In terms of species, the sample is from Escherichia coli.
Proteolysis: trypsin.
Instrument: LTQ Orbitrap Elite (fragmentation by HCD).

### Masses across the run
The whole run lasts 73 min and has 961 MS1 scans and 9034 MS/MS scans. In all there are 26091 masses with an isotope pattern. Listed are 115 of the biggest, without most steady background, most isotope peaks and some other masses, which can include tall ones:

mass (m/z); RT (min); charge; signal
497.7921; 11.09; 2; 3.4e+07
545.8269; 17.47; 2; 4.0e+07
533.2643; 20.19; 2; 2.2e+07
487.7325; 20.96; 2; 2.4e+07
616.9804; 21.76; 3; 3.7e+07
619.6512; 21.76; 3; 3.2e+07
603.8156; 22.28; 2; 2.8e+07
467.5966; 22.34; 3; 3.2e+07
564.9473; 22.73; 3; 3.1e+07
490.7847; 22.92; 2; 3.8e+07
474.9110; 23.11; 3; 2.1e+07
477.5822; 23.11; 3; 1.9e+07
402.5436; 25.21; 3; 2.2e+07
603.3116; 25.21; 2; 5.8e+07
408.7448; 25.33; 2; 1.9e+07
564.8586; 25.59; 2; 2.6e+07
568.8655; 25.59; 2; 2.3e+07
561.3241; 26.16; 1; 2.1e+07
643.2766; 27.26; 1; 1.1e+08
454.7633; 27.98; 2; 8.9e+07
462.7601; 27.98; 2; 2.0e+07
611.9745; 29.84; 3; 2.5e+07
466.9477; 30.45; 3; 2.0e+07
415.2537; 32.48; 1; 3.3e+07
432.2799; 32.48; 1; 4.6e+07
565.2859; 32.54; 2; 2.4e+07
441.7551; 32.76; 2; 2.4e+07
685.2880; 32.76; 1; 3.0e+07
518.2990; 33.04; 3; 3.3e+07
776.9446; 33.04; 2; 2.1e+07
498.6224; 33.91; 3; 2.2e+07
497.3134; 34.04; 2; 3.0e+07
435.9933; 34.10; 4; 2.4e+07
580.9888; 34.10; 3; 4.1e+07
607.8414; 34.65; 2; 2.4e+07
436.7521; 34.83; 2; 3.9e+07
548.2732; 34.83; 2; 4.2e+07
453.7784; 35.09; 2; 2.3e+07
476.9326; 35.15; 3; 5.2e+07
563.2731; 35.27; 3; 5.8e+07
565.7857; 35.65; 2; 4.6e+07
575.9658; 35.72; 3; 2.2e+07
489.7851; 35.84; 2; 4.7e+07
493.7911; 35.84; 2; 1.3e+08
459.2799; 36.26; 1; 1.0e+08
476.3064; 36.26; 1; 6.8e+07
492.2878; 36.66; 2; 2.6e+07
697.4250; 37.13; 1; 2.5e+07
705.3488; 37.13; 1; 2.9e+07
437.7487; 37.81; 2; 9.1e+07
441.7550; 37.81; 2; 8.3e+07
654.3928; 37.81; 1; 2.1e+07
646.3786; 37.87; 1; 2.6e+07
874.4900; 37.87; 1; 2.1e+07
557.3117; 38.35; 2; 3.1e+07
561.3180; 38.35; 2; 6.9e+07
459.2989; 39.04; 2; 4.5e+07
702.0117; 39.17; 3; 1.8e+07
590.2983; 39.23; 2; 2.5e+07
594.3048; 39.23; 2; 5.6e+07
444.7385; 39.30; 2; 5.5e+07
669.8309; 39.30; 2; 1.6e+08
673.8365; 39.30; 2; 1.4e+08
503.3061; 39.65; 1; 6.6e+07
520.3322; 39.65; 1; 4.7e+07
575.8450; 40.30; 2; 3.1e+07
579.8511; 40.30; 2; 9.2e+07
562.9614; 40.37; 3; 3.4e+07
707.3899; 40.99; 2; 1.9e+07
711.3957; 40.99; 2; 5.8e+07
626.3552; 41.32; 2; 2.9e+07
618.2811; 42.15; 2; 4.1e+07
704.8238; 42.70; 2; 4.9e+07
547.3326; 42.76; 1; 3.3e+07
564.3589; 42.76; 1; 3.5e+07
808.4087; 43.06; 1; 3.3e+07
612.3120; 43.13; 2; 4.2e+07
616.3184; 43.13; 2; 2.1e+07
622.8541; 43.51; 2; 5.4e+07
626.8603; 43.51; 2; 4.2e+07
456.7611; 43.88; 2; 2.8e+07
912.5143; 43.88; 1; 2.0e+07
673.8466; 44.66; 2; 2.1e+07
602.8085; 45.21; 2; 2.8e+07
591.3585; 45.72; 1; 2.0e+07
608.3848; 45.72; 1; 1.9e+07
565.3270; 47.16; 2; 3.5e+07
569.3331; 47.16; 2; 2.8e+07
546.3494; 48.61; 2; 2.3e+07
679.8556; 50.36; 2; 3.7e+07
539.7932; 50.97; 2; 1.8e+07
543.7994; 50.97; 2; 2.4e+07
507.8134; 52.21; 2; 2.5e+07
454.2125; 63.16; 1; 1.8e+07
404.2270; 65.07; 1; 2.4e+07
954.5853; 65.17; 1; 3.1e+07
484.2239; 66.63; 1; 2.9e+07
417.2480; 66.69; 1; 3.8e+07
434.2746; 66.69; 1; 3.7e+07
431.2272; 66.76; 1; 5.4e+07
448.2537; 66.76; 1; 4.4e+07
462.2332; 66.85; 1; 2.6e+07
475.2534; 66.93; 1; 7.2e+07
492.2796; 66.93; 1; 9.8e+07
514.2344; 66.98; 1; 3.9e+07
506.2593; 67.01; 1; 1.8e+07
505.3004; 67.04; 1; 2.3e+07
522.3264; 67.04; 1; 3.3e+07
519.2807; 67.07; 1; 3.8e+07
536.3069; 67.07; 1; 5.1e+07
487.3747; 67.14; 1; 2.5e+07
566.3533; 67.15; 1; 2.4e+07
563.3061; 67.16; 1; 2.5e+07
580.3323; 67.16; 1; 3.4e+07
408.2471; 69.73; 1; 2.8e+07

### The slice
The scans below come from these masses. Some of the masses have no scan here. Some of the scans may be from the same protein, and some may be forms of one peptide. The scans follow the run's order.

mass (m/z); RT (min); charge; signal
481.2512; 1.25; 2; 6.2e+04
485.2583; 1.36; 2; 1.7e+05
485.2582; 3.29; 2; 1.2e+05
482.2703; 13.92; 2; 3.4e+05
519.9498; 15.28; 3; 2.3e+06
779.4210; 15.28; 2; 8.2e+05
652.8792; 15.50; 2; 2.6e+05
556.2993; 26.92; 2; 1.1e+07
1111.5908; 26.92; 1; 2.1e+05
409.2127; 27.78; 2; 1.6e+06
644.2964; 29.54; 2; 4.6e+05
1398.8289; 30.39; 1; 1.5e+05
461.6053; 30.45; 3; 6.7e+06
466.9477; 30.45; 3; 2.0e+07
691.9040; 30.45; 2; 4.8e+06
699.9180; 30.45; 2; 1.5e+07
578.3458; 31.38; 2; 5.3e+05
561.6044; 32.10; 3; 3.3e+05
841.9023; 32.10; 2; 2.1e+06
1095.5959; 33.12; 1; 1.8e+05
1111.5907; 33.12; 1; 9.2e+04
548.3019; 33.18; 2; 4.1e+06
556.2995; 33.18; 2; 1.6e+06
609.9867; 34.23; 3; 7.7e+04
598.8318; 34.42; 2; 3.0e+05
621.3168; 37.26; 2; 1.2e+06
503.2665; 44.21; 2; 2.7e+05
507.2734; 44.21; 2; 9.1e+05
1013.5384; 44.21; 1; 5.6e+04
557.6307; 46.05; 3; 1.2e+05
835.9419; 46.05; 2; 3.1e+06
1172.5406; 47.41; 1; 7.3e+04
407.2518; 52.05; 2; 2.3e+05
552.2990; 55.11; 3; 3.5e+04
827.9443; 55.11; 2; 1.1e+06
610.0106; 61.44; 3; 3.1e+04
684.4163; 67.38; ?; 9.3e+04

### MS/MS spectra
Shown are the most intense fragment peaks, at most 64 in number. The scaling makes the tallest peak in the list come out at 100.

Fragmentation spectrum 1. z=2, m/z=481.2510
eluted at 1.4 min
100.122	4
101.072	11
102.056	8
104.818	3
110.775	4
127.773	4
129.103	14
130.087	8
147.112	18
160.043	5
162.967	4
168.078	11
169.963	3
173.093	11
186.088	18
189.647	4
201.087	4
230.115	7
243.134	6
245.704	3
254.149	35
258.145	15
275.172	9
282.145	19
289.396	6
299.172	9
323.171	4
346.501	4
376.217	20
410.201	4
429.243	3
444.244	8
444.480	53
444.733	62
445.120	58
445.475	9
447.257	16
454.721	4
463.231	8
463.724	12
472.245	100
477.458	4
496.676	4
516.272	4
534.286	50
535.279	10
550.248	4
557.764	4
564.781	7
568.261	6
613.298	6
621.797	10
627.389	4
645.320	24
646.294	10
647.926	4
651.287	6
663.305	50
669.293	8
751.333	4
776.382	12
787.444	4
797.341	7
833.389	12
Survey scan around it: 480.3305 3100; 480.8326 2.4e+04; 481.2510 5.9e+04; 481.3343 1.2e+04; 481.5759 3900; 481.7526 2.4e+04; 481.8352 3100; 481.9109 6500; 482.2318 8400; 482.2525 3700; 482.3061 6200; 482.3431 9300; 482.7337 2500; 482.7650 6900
Ion assignments: 147.112 [y1 +K]; 275.172 [y2 +Q]; 376.217 [y3 +T]; 447.257 [y4 +A]; 534.286 [y5 +S]; 186.088 [b2 +QG]; 299.172 [b3 +I]; 129.103 [y1-H2O]; 130.087 [y1-NH3]; 258.145 [y2-NH3]; 429.243 [y4-H2O]; 516.272 [y5-H2O]; 645.320 [y6-H2O]; 646.294 [y6-NH3]; 323.171 [y6-H2O^2]; 168.078 [b2-H2O]; 282.145 [b3-NH3]; 410.201 [b4-H2O]; 568.261 [b6-H2O]; 101.072 [a1]; 472.245 [parent-H2O^2]; 173.093 [int. AT]; 230.115 [int. TQ]; 243.134 [int. IE]; 102.056 [E immonium]
Peptide: QGIESATQK
Conf.: secure, 99%
Lower-ranked matches: n/a
Source protein: Nucleotide-binding protein YajQ (yajQ, P0A8E9)

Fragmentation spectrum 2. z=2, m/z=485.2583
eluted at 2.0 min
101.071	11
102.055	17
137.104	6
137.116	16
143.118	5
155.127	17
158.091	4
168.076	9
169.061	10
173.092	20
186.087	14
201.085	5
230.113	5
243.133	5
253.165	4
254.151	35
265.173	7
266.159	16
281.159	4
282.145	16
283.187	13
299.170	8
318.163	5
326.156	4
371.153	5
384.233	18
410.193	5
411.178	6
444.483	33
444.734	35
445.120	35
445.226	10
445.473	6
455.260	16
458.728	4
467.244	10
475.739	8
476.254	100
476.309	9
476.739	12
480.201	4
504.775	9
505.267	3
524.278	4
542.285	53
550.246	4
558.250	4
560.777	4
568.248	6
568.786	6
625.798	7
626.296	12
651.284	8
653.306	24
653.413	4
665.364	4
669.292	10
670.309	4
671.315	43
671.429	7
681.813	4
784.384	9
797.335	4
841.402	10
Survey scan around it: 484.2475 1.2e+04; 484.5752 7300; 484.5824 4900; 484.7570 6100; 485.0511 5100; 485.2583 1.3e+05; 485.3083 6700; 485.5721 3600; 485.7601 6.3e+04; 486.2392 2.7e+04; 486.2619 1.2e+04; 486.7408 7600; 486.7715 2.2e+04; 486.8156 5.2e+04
Relative to scan 1, this peptide measures about 8.01 Da heavier. Recurring here: that scan's b2 and b3. Moved by the same mass: scan 1's y1 to 155.127, y2 to 283.187, y3 to 384.233, y4 to 455.260.
Ion assignments: 155.127 [y1 +K(+8)]; 283.187 [y2 +Q]; 384.233 [y3 +T]; 455.260 [y4 +A]; 186.087 [b2 +QG]; 299.170 [b3 +I]; 137.116 [y1-H2O]; 265.173 [y2-H2O]; 266.159 [y2-NH3]; 168.076 [b2-H2O]; 169.061 [b2-NH3]; 281.159 [b3-H2O]; 282.145 [b3-NH3]; 410.193 [b4-H2O]; 411.178 [b4-NH3]; 670.309 [b7-NH3]; 101.071 [a1]; 158.091 [a2]; 476.254 [parent-H2O^2]; 476.739 [parent-NH3^2]; 173.092 [int. AT]; 230.113 [int. TQ]; 243.133 [int. IE]; 102.055 [E immonium]
Peptide: QGIESATQK(+8)
Conf.: secure, 99%
Lower-ranked matches: n/a
Source protein: Nucleotide-binding protein YajQ (yajQ, P0A8E9)

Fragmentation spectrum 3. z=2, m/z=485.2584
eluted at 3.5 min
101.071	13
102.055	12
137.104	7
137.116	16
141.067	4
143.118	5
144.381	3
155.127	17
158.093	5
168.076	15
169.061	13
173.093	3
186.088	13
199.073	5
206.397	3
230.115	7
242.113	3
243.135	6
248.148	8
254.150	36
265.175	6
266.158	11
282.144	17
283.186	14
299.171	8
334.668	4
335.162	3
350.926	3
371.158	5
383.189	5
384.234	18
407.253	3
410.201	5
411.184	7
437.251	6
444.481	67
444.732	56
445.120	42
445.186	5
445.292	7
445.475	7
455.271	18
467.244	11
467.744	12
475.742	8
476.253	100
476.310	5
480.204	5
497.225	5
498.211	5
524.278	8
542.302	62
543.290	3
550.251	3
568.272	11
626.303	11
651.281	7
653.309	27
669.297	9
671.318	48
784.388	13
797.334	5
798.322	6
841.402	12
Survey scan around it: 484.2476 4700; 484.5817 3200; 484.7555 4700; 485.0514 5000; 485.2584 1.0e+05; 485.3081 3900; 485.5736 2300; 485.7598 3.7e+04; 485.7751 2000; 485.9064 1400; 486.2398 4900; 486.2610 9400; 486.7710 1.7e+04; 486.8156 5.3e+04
The same precursor as scan 2, but 2 min later. The peaks in common include that scan's b2, b3, y1, y2, y3 and y4.
Ion assignments: 155.127 [y1 +K(+8)]; 283.186 [y2 +Q]; 384.234 [y3 +T]; 455.271 [y4 +A]; 542.302 [y5 +S]; 186.088 [b2 +QG]; 299.171 [b3 +I]; 137.116 [y1-H2O]; 265.175 [y2-H2O]; 266.158 [y2-NH3]; 168.076 [b2-H2O]; 169.061 [b2-NH3]; 282.144 [b3-NH3]; 410.201 [b4-H2O]; 411.184 [b4-NH3]; 568.272 [b6-H2O]; 101.071 [a1]; 158.093 [a2]; 476.253 [parent-H2O^2]; 173.093 [int. AT]; 230.115 [int. TQ]; 243.135 [int. IE]; 102.055 [E immonium]
Peptide: QGIESATQK(+8)
Conf.: secure, 99%
Lower-ranked matches: n/a
Source protein: Nucleotide-binding protein YajQ (yajQ, P0A8E9)

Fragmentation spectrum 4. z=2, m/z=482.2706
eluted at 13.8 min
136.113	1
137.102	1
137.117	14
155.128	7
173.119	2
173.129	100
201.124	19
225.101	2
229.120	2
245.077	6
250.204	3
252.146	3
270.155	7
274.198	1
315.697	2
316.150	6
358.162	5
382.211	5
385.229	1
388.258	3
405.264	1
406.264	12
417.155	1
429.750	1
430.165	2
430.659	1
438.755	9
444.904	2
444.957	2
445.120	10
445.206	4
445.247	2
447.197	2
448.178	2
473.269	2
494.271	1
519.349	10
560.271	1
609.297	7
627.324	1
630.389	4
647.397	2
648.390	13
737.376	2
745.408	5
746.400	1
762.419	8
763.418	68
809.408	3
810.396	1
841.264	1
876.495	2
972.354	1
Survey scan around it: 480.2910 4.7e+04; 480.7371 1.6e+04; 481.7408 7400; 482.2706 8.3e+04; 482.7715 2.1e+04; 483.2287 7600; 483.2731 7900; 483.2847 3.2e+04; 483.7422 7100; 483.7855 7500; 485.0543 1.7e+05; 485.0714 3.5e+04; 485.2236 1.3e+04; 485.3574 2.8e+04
Ion assignments: 155.128 [y1 +K(+8)]; 270.155 [y2 +D]; 406.264 [y3 +K(+8)]; 519.349 [y4 +I]; 648.390 [y5 +E]; 763.418 [y6 +D]; 382.211 [y6^2]; 876.495 [y7 +L]; 438.755 [y7^2]; 201.124 [b2 +SL]; 316.150 [b3 +D]; 809.408 [b7]; 137.117 [y1-H2O]; 252.146 [y2-H2O]; 388.258 [y3-H2O]; 315.697 [y5-H2O^2]; 745.408 [y6-H2O]; 746.400 [y6-NH3]; 429.750 [y7-H2O^2]; 173.129 [a2]; 473.269 [parent-H2O^2]; 229.120 [int. LD]; 245.077 [int. DE]; 250.204 [int. IK(+8)]; 358.162 [int. LDE]; 494.271 [int. DEIK(+8)]
Peptide: SLDEIK(+8)DK(+8)
Conf.: secure, 99%
Lower-ranked matches: n/a
Source protein: Superoxide dismutase [Cu-Zn] (sodC, P0AGD2)

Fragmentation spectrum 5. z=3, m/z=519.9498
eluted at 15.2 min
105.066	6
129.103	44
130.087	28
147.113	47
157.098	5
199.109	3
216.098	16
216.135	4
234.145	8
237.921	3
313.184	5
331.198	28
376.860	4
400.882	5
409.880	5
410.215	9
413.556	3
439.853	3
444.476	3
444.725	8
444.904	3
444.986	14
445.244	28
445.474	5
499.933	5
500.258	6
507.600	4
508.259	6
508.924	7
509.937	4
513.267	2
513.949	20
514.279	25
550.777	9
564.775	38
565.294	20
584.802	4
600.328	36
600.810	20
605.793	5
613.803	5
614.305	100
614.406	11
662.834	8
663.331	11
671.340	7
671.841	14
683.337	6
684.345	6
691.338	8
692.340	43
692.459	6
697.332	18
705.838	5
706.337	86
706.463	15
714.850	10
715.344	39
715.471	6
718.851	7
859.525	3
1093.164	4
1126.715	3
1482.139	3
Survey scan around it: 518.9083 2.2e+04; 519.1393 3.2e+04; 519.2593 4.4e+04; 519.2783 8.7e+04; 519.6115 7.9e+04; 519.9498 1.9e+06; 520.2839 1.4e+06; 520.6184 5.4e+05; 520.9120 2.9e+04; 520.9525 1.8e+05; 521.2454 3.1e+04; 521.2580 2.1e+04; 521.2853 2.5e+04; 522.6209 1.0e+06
Ion assignments: 147.113 [y1 +K]; 234.145 [y2 +S]; 331.198 [y3 +P]; 671.841 [y12^2]; 216.098 [b2 +SQ]; 500.258 [b9^2]; 564.775 [b10^2 +E]; 614.305 [b11^2 +V]; 662.834 [b12^2 +P]; 706.337 [b13^2 +S]; 129.103 [y1-H2O]; 130.087 [y1-NH3]; 216.135 [y2-H2O]; 313.184 [y3-H2O]; 157.098 [y3-H2O^2]; 663.331 [y12-NH3^2]; 697.332 [b7-NH3]; 605.793 [b11-NH3^2]; 513.949 [parent-H2O^3]; 514.279 [parent-NH3^3]
Peptide: SQLRATGEREVPSK
Conf.: probable, 90%
Lower-ranked matches: n/a
Source protein: Transcriptional repressor NrdR (nrdR, P0A8D2)

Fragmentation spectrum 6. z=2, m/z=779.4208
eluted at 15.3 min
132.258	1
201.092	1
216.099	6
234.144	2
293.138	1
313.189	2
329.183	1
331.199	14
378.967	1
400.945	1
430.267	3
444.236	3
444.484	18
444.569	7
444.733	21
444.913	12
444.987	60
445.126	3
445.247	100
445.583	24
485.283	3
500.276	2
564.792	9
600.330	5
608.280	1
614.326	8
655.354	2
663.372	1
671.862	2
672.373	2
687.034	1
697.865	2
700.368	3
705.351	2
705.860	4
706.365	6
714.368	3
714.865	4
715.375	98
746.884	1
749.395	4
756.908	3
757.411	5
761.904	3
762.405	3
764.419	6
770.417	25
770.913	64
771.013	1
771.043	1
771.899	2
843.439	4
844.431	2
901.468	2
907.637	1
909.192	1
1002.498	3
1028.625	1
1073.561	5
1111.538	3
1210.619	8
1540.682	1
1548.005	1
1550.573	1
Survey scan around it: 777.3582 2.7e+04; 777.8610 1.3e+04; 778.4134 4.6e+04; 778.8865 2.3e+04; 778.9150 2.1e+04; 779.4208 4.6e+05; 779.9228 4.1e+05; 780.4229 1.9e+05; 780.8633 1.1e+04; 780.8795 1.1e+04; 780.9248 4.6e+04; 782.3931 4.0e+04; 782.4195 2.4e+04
Same neutral mass as scan 5, in a different charge state and at about the same time. Recurring here: that scan's b2, y2 and y3.
Ion assignments: 234.144 [y2 +SK]; 331.199 [y3 +P]; 430.267 [y4 +V]; 901.468 [y8]; 1073.561 [y10 +AT]; 671.862 [y12^2 +LR]; 216.099 [b2 +SQ]; 329.183 [b3 +L]; 485.283 [b4 +R]; 843.439 [b8]; 500.276 [b9^2 +R]; 564.792 [b10^2 +E]; 614.326 [b11^2 +V]; 706.365 [b13^2 +PS]; 313.189 [y3-H2O]; 663.372 [y12-NH3^2]; 1111.538 [b10-NH3]; 1210.619 [b11-NH3]; 697.865 [b13-NH3^2]; 770.417 [parent-H2O^2]; 770.913 [parent-NH3^2]; 672.373 [y12^2 M+1]; 844.431 [b8 M+1]
Peptide: SQLRATGEREVPSK
Conf.: secure, 99%
Lower-ranked matches: n/a
Source protein: Transcriptional repressor NrdR (nrdR, P0A8D2)

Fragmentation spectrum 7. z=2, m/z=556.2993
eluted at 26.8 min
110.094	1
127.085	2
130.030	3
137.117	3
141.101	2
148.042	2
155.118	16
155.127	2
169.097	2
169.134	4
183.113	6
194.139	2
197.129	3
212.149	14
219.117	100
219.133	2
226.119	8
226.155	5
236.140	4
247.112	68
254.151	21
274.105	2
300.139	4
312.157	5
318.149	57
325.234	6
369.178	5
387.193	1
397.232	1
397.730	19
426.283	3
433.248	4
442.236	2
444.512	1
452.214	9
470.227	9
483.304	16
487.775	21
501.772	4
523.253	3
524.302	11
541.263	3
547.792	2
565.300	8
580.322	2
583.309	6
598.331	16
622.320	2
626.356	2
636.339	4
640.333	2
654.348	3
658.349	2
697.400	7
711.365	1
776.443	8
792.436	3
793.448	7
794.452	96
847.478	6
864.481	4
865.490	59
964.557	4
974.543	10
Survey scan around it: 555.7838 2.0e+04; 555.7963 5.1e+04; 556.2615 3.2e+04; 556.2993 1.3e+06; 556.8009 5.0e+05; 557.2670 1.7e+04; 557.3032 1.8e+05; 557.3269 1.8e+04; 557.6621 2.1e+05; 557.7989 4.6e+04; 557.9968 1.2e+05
Ion assignments: 155.127 [y1 +K(+8)]; 212.149 [y2 +G]; 325.234 [y3 +I]; 426.283 [y4 +T]; 483.304 [y5 +G]; 598.331 [y6 +D]; 697.400 [y7 +V]; 794.452 [y8 +P]; 397.730 [y8^2]; 865.490 [y9 +A]; 433.248 [y9^2]; 964.557 [y10 +V]; 247.112 [b2 +M(ox)V]; 318.149 [b3 +A]; 137.117 [y1-H2O]; 194.139 [y2-H2O]; 580.322 [y6-H2O]; 776.443 [y8-H2O]; 847.478 [y9-H2O]; 183.113 [b2-CH4SO]; 254.151 [b3-CH4SO]; 300.139 [b3-H2O]; 565.300 [b6-CH4SO]; 622.320 [b7-CH4SO]; 219.117 [a2]; 524.302 [parent-CH4SO^2]; 547.792 [parent-NH3^2]; 141.101 [int. AP-CO]; 169.097 [int. AP]; 169.134 [int. PV-CO]; 197.129 [int. PV]; 274.105 [int. DGT]; 312.157 [int. PVD]; 369.178 [int. PVDG]; 387.193 [int. DGTI]; 470.227 [int. PVDGT]; 583.309 [int. PVDGTI]
Peptide: M(ox)VAPVDGTIGK(+8)
Conf.: secure, 99%
Lower-ranked matches: n/a
Source protein: PTS system glucose-specific EIIA component (crr, P69783)

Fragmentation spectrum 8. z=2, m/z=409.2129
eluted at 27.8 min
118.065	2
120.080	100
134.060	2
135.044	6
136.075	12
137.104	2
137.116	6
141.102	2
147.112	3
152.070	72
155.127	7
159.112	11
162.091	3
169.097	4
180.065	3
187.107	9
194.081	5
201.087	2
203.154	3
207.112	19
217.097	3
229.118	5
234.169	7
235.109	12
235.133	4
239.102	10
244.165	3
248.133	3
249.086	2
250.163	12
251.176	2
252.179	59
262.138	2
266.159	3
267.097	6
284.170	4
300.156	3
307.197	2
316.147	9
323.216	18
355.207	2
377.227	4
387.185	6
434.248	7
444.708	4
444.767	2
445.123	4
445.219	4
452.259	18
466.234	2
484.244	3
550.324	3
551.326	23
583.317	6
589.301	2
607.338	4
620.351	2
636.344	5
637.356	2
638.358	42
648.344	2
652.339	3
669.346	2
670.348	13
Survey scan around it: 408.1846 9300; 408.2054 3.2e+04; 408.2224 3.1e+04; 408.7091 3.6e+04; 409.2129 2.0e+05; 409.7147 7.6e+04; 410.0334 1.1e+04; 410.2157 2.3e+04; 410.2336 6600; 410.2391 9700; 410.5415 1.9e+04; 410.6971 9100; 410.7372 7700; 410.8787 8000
Ion assignments: 155.127 [y1 +K(+8)]; 284.170 [y2 +E]; 355.207 [y3 +A]; 583.317 [y5 +ID]; 235.109 [b2 +YA]; 137.116 [y1-H2O]; 266.159 [y2-H2O]; 636.344 [y6-H2O]; 217.097 [b2-H2O]; 207.112 [a2]; 136.075 [Y immonium]; 637.356 [y6-H2O M+1]
Peptide: YAIDAEK(+8)
Conf.: favoured, 80%
Lower-ranked matches: something unlisted - outside chance, 20%
Source protein: dTDP-glucose 4,6-dehydratase 1 (rfbB, P37759), if the peptide is right

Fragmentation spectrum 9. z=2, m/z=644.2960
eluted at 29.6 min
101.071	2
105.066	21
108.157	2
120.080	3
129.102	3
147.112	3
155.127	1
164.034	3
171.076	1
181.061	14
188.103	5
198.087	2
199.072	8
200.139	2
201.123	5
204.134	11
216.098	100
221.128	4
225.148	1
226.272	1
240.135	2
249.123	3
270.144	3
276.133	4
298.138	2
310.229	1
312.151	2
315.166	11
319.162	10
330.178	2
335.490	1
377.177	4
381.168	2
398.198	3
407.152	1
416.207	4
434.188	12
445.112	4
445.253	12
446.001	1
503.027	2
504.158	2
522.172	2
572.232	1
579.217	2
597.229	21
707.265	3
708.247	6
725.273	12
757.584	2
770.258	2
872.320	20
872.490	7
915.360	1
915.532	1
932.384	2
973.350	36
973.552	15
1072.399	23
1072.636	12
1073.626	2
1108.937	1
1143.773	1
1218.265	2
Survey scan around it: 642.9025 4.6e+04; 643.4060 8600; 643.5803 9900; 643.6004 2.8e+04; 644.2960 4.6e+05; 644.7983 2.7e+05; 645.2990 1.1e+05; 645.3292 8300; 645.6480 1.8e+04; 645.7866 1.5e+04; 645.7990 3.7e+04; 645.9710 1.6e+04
Ion assignments: 147.112 [y1 +K]; 204.134 [y2 +G]; 319.162 [y3 +D]; 434.188 [y4 +D]; 216.098 [b2 +SQ]; 315.166 [b3 +V]; 129.102 [y1-H2O]; 198.087 [b2-H2O]; 199.072 [b2-NH3]; 298.138 [b3-NH3]; 398.198 [b4-H2O]; 188.103 [a2]; 201.123 [int. VT]; 221.128 [int. TF-CO]; 249.123 [int. TF]; 276.133 [int. FQ]; 377.177 [int. TFQ]; 407.152 [int. QYD]; 101.071 [Q immonium]; 120.080 [F immonium]
Peptide: SQVTFQYDDGK
Conf.: secure, 99%
Lower-ranked matches: n/a
Source protein: S-adenosylmethionine synthase (metK, P0A819)

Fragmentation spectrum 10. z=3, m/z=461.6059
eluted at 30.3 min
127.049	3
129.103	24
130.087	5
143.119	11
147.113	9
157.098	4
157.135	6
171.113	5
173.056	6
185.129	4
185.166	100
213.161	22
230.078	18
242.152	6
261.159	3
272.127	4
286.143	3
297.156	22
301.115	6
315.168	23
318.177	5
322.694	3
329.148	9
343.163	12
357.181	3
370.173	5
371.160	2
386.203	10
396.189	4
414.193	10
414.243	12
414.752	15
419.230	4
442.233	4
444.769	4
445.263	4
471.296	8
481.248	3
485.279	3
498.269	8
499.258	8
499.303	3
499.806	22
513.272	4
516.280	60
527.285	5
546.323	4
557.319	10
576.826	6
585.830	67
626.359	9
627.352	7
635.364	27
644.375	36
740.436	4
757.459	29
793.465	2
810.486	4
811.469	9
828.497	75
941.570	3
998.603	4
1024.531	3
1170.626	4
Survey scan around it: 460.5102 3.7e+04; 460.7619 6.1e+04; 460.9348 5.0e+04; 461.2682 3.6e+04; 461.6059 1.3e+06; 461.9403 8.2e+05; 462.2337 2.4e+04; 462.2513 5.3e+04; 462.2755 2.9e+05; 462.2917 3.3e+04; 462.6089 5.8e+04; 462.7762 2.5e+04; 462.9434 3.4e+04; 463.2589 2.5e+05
Ion assignments: 147.113 [y1 +K]; 261.159 [y2 +N]; 318.177 [y3 +G]; 419.230 [y4 +T]; 516.280 [y5 +P]; 644.375 [y6 +K]; 322.694 [y6^2]; 757.459 [y7 +I]; 828.497 [y8 +A]; 414.752 [y8^2]; 471.296 [y9^2 +I]; 998.603 [y10 +G]; 499.806 [y10^2]; 557.319 [y11^2 +D]; 585.830 [y12^2 +G]; 635.364 [y13^2 +V]; 213.161 [b2 +IV]; 442.233 [b5 +GDG]; 626.359 [b7 +IA]; 129.103 [y1-H2O]; 130.087 [y1-NH3]; 498.269 [y5-H2O]; 499.258 [y5-NH3]; 627.352 [y6-NH3]; 740.436 [y7-NH3]; 810.486 [y8-H2O]; 811.469 [y8-NH3]; 576.826 [y12-H2O^2]; 185.166 [a2]; 414.243 [a5]; 143.119 [int. GI-CO]; 157.098 [int. VG]; 157.135 [int. IA-CO]; 171.113 [int. GI]; 173.056 [int. GD]; 185.129 [int. IA]; 230.078 [int. GDG]; 242.152 [int. GIA]; 272.127 [int. VGD]; 286.143 [int. DGI]; 329.148 [int. VGDG]; 343.163 [int. GDGI]; 357.181 [int. DGIA]; 370.173 [int. PTGN]
Peptide: IVGDGIAIKPTGNK
Conf.: secure, 99%
Lower-ranked matches: n/a
Source protein: PTS system glucose-specific EIIA component (crr, P69783)

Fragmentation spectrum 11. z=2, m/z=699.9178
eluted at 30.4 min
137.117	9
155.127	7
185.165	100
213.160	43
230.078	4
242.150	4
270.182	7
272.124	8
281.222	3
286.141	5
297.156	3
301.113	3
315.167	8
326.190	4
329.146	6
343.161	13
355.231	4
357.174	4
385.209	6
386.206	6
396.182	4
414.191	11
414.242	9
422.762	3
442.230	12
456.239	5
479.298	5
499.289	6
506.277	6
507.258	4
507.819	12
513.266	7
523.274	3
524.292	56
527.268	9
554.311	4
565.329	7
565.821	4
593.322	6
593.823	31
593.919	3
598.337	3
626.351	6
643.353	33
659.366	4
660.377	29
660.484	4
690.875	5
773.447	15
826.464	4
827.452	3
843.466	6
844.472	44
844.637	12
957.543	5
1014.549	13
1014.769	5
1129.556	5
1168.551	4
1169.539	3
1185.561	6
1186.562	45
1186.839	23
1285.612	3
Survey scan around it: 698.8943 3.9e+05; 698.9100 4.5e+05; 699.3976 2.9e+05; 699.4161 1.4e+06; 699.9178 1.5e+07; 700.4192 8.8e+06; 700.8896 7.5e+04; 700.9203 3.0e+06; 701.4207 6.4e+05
Relative to scan 10, the neutral mass is about 16.03 Da heavier. The peaks in common include scan 10's b2, b5 and b7. Moved by the same mass, divided by the ion's charge: that scan's y8^2 to 422.762, y9^2 to 479.298, y10^2 to 507.819, y11^2 to 565.329.
Ion assignments: 155.127 [y1 +K(+8)]; 326.190 [y3 +GN]; 524.292 [y5 +PT]; 422.762 [y8^2 +AIK(+8)]; 479.298 [y9^2 +I]; 507.819 [y10^2 +G]; 565.329 [y11^2 +D]; 213.160 [b2 +IV]; 270.182 [b3 +G]; 385.209 [b4 +D]; 442.230 [b5 +G]; 626.351 [b7 +IA]; 137.117 [y1-H2O]; 506.277 [y5-H2O]; 507.258 [y5-NH3]; 414.242 [y8-NH3^2]; 185.165 [a2]; 230.078 [int. GDG]; 242.150 [int. GIA]; 272.124 [int. VGD]; 286.141 [int. DGI]; 329.146 [int. VGDG]; 343.161 [int. GDGI]; 355.231 [int. GIAI]; 357.174 [int. DGIA]; 565.821 [y11^2 M+1]
Peptide: IVGDGIAIK(+8)PTGNK(+8)
Conf.: secure, 99%
Lower-ranked matches: n/a
Source protein: PTS system glucose-specific EIIA component (crr, P69783)

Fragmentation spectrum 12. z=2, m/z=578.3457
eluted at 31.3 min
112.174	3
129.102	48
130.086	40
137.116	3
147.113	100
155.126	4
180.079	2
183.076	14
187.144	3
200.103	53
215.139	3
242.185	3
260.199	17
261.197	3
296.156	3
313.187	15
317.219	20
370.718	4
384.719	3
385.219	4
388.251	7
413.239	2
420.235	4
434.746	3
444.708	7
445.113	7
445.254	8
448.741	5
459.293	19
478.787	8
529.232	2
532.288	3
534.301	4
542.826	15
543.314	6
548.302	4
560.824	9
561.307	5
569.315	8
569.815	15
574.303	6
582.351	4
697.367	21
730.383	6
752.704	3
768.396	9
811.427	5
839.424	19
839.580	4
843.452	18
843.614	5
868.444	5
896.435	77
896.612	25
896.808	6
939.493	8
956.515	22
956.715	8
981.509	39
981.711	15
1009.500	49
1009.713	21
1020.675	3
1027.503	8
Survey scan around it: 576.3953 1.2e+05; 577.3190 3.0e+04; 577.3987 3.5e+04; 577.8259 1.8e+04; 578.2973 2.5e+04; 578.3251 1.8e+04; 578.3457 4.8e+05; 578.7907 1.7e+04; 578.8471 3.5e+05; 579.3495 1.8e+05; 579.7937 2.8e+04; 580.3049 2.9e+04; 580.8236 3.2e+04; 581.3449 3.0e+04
Ion assignments: 147.113 [y1 +K]; 260.199 [y2 +L]; 317.219 [y3 +G]; 388.251 [y4 +A]; 459.293 [y5 +A]; 574.303 [y6 +D]; 478.787 [y9^2 +LLR]; 542.826 [y10^2 +Q]; 200.103 [b2 +AQ]; 313.187 [b3 +L]; 582.351 [b5 +LR]; 384.719 [b7^2 +DA]; 420.235 [b8^2 +A]; 448.741 [b9^2 +G]; 129.102 [y1-H2O]; 130.086 [y1-NH3]; 242.185 [y2-H2O]; 413.239 [y8-H2O^2]; 534.301 [y10-NH3^2]; 183.076 [b2-NH3]; 296.156 [b3-NH3]; 569.315 [parent-H2O^2]; 569.815 [parent-NH3^2]; 385.219 [int. LRD]; 261.197 [y2 M+1]
Peptide: AQLLRDAAGLK
Conf.: secure, 99%
Lower-ranked matches: n/a
Source protein: S-adenosylmethionine synthase (metK, P0A819)

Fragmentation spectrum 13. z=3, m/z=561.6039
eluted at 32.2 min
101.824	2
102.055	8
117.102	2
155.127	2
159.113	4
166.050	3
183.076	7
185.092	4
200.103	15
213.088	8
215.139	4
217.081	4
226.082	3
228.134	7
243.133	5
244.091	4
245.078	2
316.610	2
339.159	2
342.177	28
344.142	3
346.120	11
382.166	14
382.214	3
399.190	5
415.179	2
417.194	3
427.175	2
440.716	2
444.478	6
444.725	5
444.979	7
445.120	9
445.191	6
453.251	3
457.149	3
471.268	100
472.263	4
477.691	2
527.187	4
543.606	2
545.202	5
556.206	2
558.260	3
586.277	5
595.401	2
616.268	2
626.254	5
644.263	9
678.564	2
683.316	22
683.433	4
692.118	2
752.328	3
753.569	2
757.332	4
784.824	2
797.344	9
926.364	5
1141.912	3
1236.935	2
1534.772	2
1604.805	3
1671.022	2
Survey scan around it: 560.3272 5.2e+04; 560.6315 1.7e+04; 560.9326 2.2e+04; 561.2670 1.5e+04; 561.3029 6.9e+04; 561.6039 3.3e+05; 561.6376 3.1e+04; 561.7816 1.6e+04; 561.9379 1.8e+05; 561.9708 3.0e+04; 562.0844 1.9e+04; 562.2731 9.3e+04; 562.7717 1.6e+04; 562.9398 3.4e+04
Ion assignments: 471.268 [y5]; 586.277 [y6 +D]; 342.177 [y7^2 +P]; 797.344 [y8 +N]; 399.190 [y8^2]; 200.103 [b2 +AQ]; 545.202 [b5 +TDE]; 644.263 [b6 +V]; 757.332 [b7 +L]; 683.316 [y13-NH3^2]; 183.076 [b2-NH3]; 527.187 [b5-H2O]; 626.254 [b6-H2O]; 217.081 [int. TD]; 226.082 [int. EN-H2O]; 243.133 [int. LE]; 244.091 [int. EN]; 344.142 [int. DEV]; 346.120 [int. TDE]; 382.214 [int. PRGA]; 102.055 [E immonium]
Peptide: AQTDEVLENPDPRGAA
Conf.: probable, 90%
Lower-ranked matches: n/a
Source protein: N5-carboxyaminoimidazole ribonucleotide mutase (purE, P0AG19)

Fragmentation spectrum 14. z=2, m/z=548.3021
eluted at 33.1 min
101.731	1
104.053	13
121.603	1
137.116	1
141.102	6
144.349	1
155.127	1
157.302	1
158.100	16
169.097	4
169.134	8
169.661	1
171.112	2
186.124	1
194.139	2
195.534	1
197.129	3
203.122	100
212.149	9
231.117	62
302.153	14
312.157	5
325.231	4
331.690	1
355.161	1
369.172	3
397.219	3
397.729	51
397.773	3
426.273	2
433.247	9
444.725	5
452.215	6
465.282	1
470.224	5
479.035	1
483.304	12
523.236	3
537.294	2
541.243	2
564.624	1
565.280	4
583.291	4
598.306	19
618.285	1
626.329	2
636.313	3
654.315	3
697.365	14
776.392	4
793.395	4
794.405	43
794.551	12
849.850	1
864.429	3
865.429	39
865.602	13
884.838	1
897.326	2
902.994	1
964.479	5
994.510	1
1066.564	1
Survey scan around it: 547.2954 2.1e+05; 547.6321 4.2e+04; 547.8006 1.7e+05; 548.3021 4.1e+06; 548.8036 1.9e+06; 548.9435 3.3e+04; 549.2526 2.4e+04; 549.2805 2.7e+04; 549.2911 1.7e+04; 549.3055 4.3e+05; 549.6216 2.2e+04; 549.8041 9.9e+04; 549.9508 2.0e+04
Relative to scan 7, this peptide measures about 15.99 Da lighter. Shared peaks include that scan's y1, y2, y3, y5, y8^2 and y9^2. Moved by the same mass: that scan's b2 to 231.117, b3 to 302.153.
Ion assignments: 155.127 [y1 +K(+8)]; 212.149 [y2 +G]; 325.231 [y3 +I]; 483.304 [y5 +GT]; 397.729 [y8^2 +PVD]; 433.247 [y9^2 +A]; 231.117 [b2 +MV]; 302.153 [b3 +A]; 137.116 [y1-H2O]; 194.139 [y2-H2O]; 203.122 [a2]; 141.102 [int. AP-CO]; 169.097 [int. AP]; 169.134 [int. PV-CO]; 171.112 [int. VA]; 197.129 [int. PV]; 312.157 [int. PVD]; 369.172 [int. PVDG]; 470.224 [int. PVDGT]; 104.053 [M immonium]
Peptide: MVAPVDGTIGK(+8)
Conf.: secure, 99%
Lower-ranked matches: n/a
Source protein: PTS system glucose-specific EIIA component (crr, P69783)

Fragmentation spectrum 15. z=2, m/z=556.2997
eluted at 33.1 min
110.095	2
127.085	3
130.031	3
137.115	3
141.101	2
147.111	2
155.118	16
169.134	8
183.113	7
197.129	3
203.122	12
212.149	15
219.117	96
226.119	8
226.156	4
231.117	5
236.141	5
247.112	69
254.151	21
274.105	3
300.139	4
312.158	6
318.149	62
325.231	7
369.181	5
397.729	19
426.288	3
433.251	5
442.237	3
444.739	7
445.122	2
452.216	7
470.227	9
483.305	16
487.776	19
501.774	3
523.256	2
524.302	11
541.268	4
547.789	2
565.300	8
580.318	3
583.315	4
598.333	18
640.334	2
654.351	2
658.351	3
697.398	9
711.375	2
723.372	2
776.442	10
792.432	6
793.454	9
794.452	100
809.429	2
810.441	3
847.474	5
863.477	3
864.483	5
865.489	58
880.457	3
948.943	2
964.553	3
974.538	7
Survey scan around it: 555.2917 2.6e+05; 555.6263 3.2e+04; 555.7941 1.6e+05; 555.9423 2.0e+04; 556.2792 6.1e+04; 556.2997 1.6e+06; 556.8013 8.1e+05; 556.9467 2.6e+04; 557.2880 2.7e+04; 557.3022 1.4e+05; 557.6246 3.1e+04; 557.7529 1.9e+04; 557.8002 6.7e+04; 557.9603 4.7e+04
The same precursor as scan 7, but 6 min later. The peaks in common include that scan's y5, y6, y7, y8, y8^2, y9, y9^2 and y10.
Ion assignments: 212.149 [y2 +GK(+8)]; 325.231 [y3 +I]; 483.305 [y5 +GT]; 598.333 [y6 +D]; 697.398 [y7 +V]; 794.452 [y8 +P]; 397.729 [y8^2]; 865.489 [y9 +A]; 433.251 [y9^2]; 964.553 [y10 +V]; 247.112 [b2 +M(ox)V]; 318.149 [b3 +A]; 137.115 [y1-H2O]; 580.318 [y6-H2O]; 776.442 [y8-H2O]; 847.474 [y9-H2O]; 183.113 [b2-CH4SO]; 254.151 [b3-CH4SO]; 300.139 [b3-H2O]; 565.300 [b6-CH4SO]; 723.372 [b8-CH4SO]; 219.117 [a2]; 524.302 [parent-CH4SO^2]; 547.789 [parent-NH3^2]; 169.134 [int. PV-CO]; 197.129 [int. PV]; 274.105 [int. DGT]; 312.158 [int. PVD]; 369.181 [int. PVDG]; 470.227 [int. PVDGT]; 583.315 [int. PVDGTI]
Peptide: M(ox)VAPVDGTIGK(+8)
Conf.: secure, 99%
Lower-ranked matches: n/a
Source protein: PTS system glucose-specific EIIA component (crr, P69783)

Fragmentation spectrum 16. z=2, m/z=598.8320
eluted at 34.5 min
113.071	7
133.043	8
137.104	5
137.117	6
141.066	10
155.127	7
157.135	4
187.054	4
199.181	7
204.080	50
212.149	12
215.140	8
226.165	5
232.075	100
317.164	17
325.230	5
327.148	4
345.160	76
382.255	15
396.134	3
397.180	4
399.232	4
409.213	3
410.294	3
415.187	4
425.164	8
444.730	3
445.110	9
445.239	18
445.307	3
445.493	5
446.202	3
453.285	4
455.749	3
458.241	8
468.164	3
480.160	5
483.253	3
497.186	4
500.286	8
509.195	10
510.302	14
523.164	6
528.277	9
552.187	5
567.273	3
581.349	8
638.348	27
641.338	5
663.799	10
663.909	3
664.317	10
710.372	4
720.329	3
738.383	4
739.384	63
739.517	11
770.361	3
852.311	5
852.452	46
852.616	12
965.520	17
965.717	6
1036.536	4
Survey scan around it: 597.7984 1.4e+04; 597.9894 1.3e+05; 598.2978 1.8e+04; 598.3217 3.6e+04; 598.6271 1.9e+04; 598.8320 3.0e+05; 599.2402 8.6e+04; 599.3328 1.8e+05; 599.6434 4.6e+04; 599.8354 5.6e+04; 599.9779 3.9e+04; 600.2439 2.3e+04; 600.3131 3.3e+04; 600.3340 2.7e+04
Ion assignments: 155.127 [y1 +K(+8)]; 212.149 [y2 +G]; 325.230 [y3 +I]; 382.255 [y4 +G]; 453.285 [y5 +A]; 510.302 [y6 +G]; 581.349 [y7 +A]; 232.075 [b2 +C(cam)A]; 345.160 [b3 +I]; 458.241 [b4 +I]; 137.117 [y1-H2O]; 327.148 [b3-H2O]; 133.043 [a1]; 204.080 [a2]; 317.164 [a3]; 215.140 [int. IT]
Peptide: C(cam)AIITGAGAGIGK(+8)
Conf.: secure, 99%
Lower-ranked matches: n/a
Source protein: 7alpha-hydroxysteroid dehydrogenase (hdhA, P0AET9)

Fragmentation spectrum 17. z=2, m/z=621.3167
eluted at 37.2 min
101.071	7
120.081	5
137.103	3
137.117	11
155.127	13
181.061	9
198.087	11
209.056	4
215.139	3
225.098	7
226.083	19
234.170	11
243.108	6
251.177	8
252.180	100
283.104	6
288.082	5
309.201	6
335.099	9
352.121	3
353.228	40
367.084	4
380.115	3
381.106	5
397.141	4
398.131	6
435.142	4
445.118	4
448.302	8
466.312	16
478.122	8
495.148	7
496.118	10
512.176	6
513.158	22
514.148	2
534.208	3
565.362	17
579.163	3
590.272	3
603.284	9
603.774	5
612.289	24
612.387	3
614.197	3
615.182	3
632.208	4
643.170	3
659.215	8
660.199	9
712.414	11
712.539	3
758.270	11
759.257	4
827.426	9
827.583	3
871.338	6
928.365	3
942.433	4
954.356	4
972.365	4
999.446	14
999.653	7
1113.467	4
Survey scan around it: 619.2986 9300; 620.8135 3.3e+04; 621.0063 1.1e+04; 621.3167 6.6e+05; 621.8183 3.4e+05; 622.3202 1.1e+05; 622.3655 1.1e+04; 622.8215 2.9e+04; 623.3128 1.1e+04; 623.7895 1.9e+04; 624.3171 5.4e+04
Ion assignments: 155.127 [y1 +K(+8)]; 252.180 [y2 +P]; 353.228 [y3 +T]; 466.312 [y4 +L]; 243.108 [b2 +QN]; 137.117 [y1-H2O]; 234.170 [y2-H2O]; 448.302 [y4-H2O]; 225.098 [b2-H2O]; 226.083 [b2-NH3]; 283.104 [b3-NH3]; 398.131 [b4-NH3]; 512.176 [b5-H2O]; 513.158 [b5-NH3]; 101.071 [a1]; 215.139 [int. LT]; 288.082 [int. GDD]; 120.081 [F immonium]
Peptide: QNGDDFVLTPK(+8)
Conf.: secure, 99%
Lower-ranked matches: n/a
Source protein: Outer-membrane lipoprotein carrier protein (lolA, P61318)

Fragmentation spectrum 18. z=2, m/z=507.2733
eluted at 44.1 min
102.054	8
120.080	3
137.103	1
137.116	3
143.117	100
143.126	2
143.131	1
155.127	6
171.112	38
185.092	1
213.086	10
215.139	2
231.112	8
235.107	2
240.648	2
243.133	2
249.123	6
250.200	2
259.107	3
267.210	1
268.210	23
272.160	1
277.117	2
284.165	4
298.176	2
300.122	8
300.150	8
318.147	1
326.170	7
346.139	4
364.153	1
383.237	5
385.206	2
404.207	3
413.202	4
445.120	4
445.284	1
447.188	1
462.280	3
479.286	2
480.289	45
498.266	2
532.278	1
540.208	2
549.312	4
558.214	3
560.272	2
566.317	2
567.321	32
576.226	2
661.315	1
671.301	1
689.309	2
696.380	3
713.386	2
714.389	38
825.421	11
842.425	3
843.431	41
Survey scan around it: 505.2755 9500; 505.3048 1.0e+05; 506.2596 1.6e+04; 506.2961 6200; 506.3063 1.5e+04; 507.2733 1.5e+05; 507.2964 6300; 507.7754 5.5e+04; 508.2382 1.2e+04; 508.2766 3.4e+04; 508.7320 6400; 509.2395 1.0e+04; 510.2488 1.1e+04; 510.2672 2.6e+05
Ion assignments: 155.127 [y1 +K(+8)]; 268.210 [y2 +L]; 383.237 [y3 +D]; 480.289 [y4 +P]; 240.648 [y4^2]; 567.321 [y5 +S]; 284.165 [y5^2]; 714.389 [y6 +F]; 843.431 [y7 +E]; 171.112 [b2 +GL]; 137.116 [y1-H2O]; 250.200 [y2-H2O]; 462.280 [y4-H2O]; 549.312 [y5-H2O]; 696.380 [y6-H2O]; 825.421 [y7-H2O]; 143.117 [a2]; 272.160 [a3]; 498.266 [parent-H2O^2]; 185.092 [int. SP]; 213.086 [int. PD]; 215.139 [int. LE-CO]; 235.107 [int. FS]; 243.133 [int. LE]; 249.123 [int. EF-CO]; 259.107 [int. EF-H2O]; 277.117 [int. EF]; 300.122 [int. SPD]; 326.170 [int. PDL]; 346.139 [int. EFS-H2O]; 364.153 [int. EFS]; 413.202 [int. SPDL]; 447.188 [int. FSPD]; 102.054 [E immonium]; 120.080 [F immonium]
Peptide: GLEFSPDLK(+8)
Conf.: secure, 99%
Lower-ranked matches: n/a
Source protein: Superoxide dismutase [Cu-Zn] (sodC, P0AGD2)

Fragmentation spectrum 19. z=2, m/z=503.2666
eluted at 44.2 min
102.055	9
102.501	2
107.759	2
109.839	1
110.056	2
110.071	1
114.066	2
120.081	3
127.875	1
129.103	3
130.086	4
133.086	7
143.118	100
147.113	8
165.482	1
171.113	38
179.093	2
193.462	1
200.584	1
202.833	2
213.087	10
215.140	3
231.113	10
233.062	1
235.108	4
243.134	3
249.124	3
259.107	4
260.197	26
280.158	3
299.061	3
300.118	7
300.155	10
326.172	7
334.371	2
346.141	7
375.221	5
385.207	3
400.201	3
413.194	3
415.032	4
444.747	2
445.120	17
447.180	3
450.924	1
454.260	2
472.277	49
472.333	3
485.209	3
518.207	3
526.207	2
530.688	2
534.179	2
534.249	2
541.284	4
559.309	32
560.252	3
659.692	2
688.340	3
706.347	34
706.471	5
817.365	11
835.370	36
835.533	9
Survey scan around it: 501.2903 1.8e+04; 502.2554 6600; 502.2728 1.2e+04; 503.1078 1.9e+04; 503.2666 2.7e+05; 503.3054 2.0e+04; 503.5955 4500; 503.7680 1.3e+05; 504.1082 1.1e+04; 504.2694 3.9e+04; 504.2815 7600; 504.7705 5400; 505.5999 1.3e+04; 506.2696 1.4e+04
Relative to scan 18, this peptide measures about 8.01 Da lighter. Recurring here: that scan's b2. Shifted by that mass: that scan's y1 to 147.113, y2 to 260.197, y3 to 375.221, y4 to 472.277, y5 to 559.309.
Ion assignments: 147.113 [y1 +K]; 260.197 [y2 +L]; 375.221 [y3 +D]; 472.277 [y4 +P]; 559.309 [y5 +S]; 280.158 [y5^2]; 171.113 [b2 +GL]; 300.155 [b3 +E]; 129.103 [y1-H2O]; 130.086 [y1-NH3]; 454.260 [y4-H2O]; 143.118 [a2]; 213.087 [int. PD]; 215.140 [int. LE-CO]; 235.108 [int. FS]; 243.134 [int. LE]; 300.118 [int. SPD]; 326.172 [int. PDL]; 447.180 [int. FSPD]; 102.055 [E immonium]; 120.081 [F immonium]
Peptide: GLEFSPDLK
Conf.: secure, 99%
Lower-ranked matches: n/a
Source protein: Superoxide dismutase [Cu-Zn] (sodC, P0AGD2)

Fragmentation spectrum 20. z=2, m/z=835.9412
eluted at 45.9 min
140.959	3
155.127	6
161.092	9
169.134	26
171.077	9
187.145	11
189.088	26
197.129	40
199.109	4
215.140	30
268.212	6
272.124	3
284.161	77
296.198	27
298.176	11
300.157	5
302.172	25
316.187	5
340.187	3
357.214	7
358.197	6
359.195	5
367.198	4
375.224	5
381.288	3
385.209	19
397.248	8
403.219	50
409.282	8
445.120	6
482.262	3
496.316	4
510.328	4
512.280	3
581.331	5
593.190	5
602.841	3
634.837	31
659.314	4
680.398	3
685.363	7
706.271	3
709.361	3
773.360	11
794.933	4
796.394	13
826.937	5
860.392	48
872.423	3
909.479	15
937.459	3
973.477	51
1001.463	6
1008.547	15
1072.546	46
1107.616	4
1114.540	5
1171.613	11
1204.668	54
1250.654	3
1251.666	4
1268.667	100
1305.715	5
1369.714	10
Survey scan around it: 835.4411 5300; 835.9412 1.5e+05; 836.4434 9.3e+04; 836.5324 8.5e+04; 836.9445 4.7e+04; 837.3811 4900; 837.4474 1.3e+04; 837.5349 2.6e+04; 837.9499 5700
Ion assignments: 155.127 [y1 +K(+8)]; 268.212 [y2 +I]; 512.280 [y4 +DE]; 659.314 [y5 +M(ox)]; 773.360 [y6 +N]; 860.392 [y7 +S]; 973.477 [y8 +I]; 1072.546 [y9 +V]; 1171.613 [y10 +V]; 1268.667 [y11 +P]; 634.837 [y11^2]; 1369.714 [y12 +T]; 685.363 [y12^2]; 189.088 [b2 +ST]; 302.172 [b3 +L]; 403.219 [b4 +T]; 709.361 [y6-CH4SO]; 796.394 [y7-CH4SO]; 909.479 [y8-CH4SO]; 1008.547 [y9-CH4SO]; 1107.616 [y10-CH4SO]; 1204.668 [y11-CH4SO]; 1250.654 [y11-H2O]; 602.841 [y11-CH4SO^2]; 1305.715 [y12-CH4SO]; 171.077 [b2-H2O]; 284.161 [b3-H2O]; 385.209 [b4-H2O]; 482.262 [b5-H2O]; 581.331 [b6-H2O]; 680.398 [b7-H2O]; 161.092 [a2]; 375.224 [a4]; 826.937 [parent-H2O^2]; 169.134 [int. PV-CO]; 187.145 [int. TL-CO]; 197.129 [int. PV]; 199.109 [int. TP]; 215.140 [int. TL]; 296.198 [int. PVV]; 298.176 [int. TPV]; 316.187 [int. TLT]; 397.248 [int. TPVV]; 409.282 [int. PVVI]; 496.316 [int. PVVIS]; 1251.666 [y11-H2O M+1]
Peptide: STLTPVVISNM(ox)DEIK(+8)
Conf.: secure, 99%
Lower-ranked matches: n/a
Source protein: PTS system glucose-specific EIIA component (crr, P69783)

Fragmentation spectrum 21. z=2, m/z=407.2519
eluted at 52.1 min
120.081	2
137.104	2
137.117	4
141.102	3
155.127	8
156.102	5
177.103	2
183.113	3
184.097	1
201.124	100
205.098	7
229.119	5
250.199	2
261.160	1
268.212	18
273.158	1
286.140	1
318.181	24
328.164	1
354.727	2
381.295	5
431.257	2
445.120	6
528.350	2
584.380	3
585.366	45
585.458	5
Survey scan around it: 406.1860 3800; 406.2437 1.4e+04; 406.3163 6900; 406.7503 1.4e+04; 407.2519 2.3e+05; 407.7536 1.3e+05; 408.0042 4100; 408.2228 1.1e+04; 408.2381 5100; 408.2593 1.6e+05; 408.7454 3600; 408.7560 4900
Ion assignments: 155.127 [y1 +K(+8)]; 268.212 [y2 +L]; 381.295 [y3 +I]; 229.119 [b2 +DI]; 286.140 [b3 +G]; 137.117 [y1-H2O]; 250.199 [y2-H2O]; 201.124 [a2]; 177.103 [int. GF-CO]; 205.098 [int. GF]; 261.160 [int. FI]; 318.181 [int. IGF]; 120.081 [F immonium]
Peptide: DIGFILK(+8)
Conf.: secure, 99%
Lower-ranked matches: n/a
Source protein: PEP-dependent dihydroxyacetone kinase, ADP-binding subunit DhaL (dhaL, P76014)

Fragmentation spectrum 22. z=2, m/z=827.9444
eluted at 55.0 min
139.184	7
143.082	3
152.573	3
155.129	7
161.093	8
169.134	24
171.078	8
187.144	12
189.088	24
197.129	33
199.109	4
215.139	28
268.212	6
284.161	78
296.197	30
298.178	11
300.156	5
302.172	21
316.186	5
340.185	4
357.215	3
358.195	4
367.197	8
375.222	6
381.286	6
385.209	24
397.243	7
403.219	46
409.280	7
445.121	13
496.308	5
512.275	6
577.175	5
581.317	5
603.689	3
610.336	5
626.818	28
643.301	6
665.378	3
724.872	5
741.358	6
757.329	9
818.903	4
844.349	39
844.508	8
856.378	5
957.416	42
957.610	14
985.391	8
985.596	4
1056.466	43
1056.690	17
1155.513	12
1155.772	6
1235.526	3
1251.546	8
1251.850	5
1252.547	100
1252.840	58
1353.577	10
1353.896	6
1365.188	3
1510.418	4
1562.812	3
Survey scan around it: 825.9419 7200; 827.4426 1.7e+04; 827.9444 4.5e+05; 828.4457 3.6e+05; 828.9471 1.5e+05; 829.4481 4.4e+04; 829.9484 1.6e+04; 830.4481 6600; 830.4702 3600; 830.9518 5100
Relative to scan 20, the neutral mass is about 15.99 Da lighter. Recurring here: that scan's b2, b3, b4, y1, y2 and y4.
Ion assignments: 155.129 [y1 +K(+8)]; 268.212 [y2 +I]; 397.243 [y3 +E]; 512.275 [y4 +D]; 643.301 [y5 +M]; 626.818 [y11^2]; 189.088 [b2 +ST]; 302.172 [b3 +L]; 403.219 [b4 +T]; 724.872 [y13-H2O^2]; 171.078 [b2-H2O]; 284.161 [b3-H2O]; 385.209 [b4-H2O]; 581.317 [b6-H2O]; 161.093 [a2]; 375.222 [a4]; 296.197 [int. PVV]; 298.178 [int. TPV]; 316.186 [int. TLT]; 409.280 [int. PVVI]; 496.308 [int. PVVIS]
Peptide: STLTPVVISNMDEIK(+8)
Conf.: secure, 99%
Lower-ranked matches: n/a
Source protein: PTS system glucose-specific EIIA component (crr, P69783)

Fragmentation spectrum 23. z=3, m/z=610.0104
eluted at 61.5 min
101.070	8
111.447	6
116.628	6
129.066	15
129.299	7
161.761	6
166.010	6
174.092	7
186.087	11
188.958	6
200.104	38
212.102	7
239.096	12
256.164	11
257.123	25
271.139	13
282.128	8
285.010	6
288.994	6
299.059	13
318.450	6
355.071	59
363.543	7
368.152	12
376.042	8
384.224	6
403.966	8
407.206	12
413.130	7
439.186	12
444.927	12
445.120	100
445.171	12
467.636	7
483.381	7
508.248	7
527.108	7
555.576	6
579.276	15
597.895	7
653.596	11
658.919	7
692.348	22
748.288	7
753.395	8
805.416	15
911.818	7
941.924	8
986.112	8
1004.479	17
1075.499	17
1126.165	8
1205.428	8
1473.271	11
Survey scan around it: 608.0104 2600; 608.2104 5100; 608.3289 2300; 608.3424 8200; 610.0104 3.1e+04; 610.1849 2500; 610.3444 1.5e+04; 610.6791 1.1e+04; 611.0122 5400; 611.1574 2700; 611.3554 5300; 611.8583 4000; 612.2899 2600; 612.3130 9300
Ion assignments: 407.206 [y3 +HDK(+8)]; 508.248 [y4 +T]; 579.276 [y5 +A]; 692.348 [y6 +L]; 129.066 [b2 +AG]; 200.104 [b3 +A]; 271.139 [b4 +A]; 753.395 [b9]; 368.152 [b5-NH3]; 439.186 [b6-NH3]; 101.070 [a2]
Peptide: AGAANAALLAAQILATHDK(+8)
Conf.: probable, 90%
Lower-ranked matches: n/a
Source protein: N5-carboxyaminoimidazole ribonucleotide mutase (purE, P0AG19)

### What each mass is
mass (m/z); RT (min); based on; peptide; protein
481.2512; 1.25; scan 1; QGIESATQK; yajQ
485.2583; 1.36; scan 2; QGIESATQK(+8); yajQ
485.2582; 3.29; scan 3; QGIESATQK(+8); yajQ
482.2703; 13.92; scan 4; SLDEIK(+8)DK(+8); sodC
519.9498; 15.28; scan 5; SQLRATGEREVPSK; nrdR
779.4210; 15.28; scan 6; SQLRATGEREVPSK; nrdR
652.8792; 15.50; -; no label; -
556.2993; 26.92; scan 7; M(ox)VAPVDGTIGK(+8); crr
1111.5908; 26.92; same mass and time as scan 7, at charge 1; M(ox)VAPVDGTIGK(+8); crr
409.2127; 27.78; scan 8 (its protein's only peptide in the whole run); YAIDAEK(+8) (uncertain); rfbB, if the peptide is right (rests on one peptide)
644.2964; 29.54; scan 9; SQVTFQYDDGK; metK
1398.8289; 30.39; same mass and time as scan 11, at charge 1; IVGDGIAIK(+8)PTGNK(+8); crr
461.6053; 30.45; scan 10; IVGDGIAIKPTGNK; crr
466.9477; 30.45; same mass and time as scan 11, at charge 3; IVGDGIAIK(+8)PTGNK(+8); crr
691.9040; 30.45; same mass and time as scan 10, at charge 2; IVGDGIAIKPTGNK; crr
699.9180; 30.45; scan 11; IVGDGIAIK(+8)PTGNK(+8); crr
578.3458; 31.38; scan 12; AQLLRDAAGLK; metK
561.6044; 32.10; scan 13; AQTDEVLENPDPRGAA; purE
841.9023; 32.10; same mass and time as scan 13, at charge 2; AQTDEVLENPDPRGAA; purE
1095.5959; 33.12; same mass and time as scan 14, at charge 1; MVAPVDGTIGK(+8); crr
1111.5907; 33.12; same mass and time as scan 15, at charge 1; M(ox)VAPVDGTIGK(+8); crr
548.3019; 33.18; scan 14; MVAPVDGTIGK(+8); crr
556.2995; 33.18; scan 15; M(ox)VAPVDGTIGK(+8); crr
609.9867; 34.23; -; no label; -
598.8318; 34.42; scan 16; C(cam)AIITGAGAGIGK(+8); hdhA
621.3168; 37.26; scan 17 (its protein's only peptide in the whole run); QNGDDFVLTPK(+8); lolA (rests on one peptide)
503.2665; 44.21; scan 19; GLEFSPDLK; sodC
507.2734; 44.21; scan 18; GLEFSPDLK(+8); sodC
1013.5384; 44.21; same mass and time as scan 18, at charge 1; GLEFSPDLK(+8); sodC
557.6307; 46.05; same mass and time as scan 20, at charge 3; STLTPVVISNM(ox)DEIK(+8); crr
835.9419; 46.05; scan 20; STLTPVVISNM(ox)DEIK(+8); crr
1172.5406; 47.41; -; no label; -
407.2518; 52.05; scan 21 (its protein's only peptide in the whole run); DIGFILK(+8); dhaL (rests on one peptide)
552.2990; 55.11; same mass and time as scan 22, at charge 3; STLTPVVISNMDEIK(+8); crr
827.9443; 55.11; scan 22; STLTPVVISNMDEIK(+8); crr
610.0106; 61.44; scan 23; AGAANAALLAAQILATHDK(+8); purE
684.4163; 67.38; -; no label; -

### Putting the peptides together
- Scans 4, 18 and 19: 2 peptides of Superoxide dismutase [Cu-Zn] (sodC, P0AGD2). These scans cover residues 49-57 and 135-142 of its 173 residues.
- Scans 7, 10, 11, 14, 15, 20 and 22: 3 peptides of PTS system glucose-specific EIIA component (crr, P69783). These scans cover residues 46-70 and 134-148 of its 169 residues.
- Scans 9 and 12: 2 peptides of S-adenosylmethionine synthase (metK, P0A819). These scans cover residues 167-177 and 374-384 of its 384 residues.
- Scans 13 and 23: 2 peptides of N5-carboxyaminoimidazole ribonucleotide mutase (purE, P0AG19). These scans cover residues 124-142 and 154-169 of its 169 residues.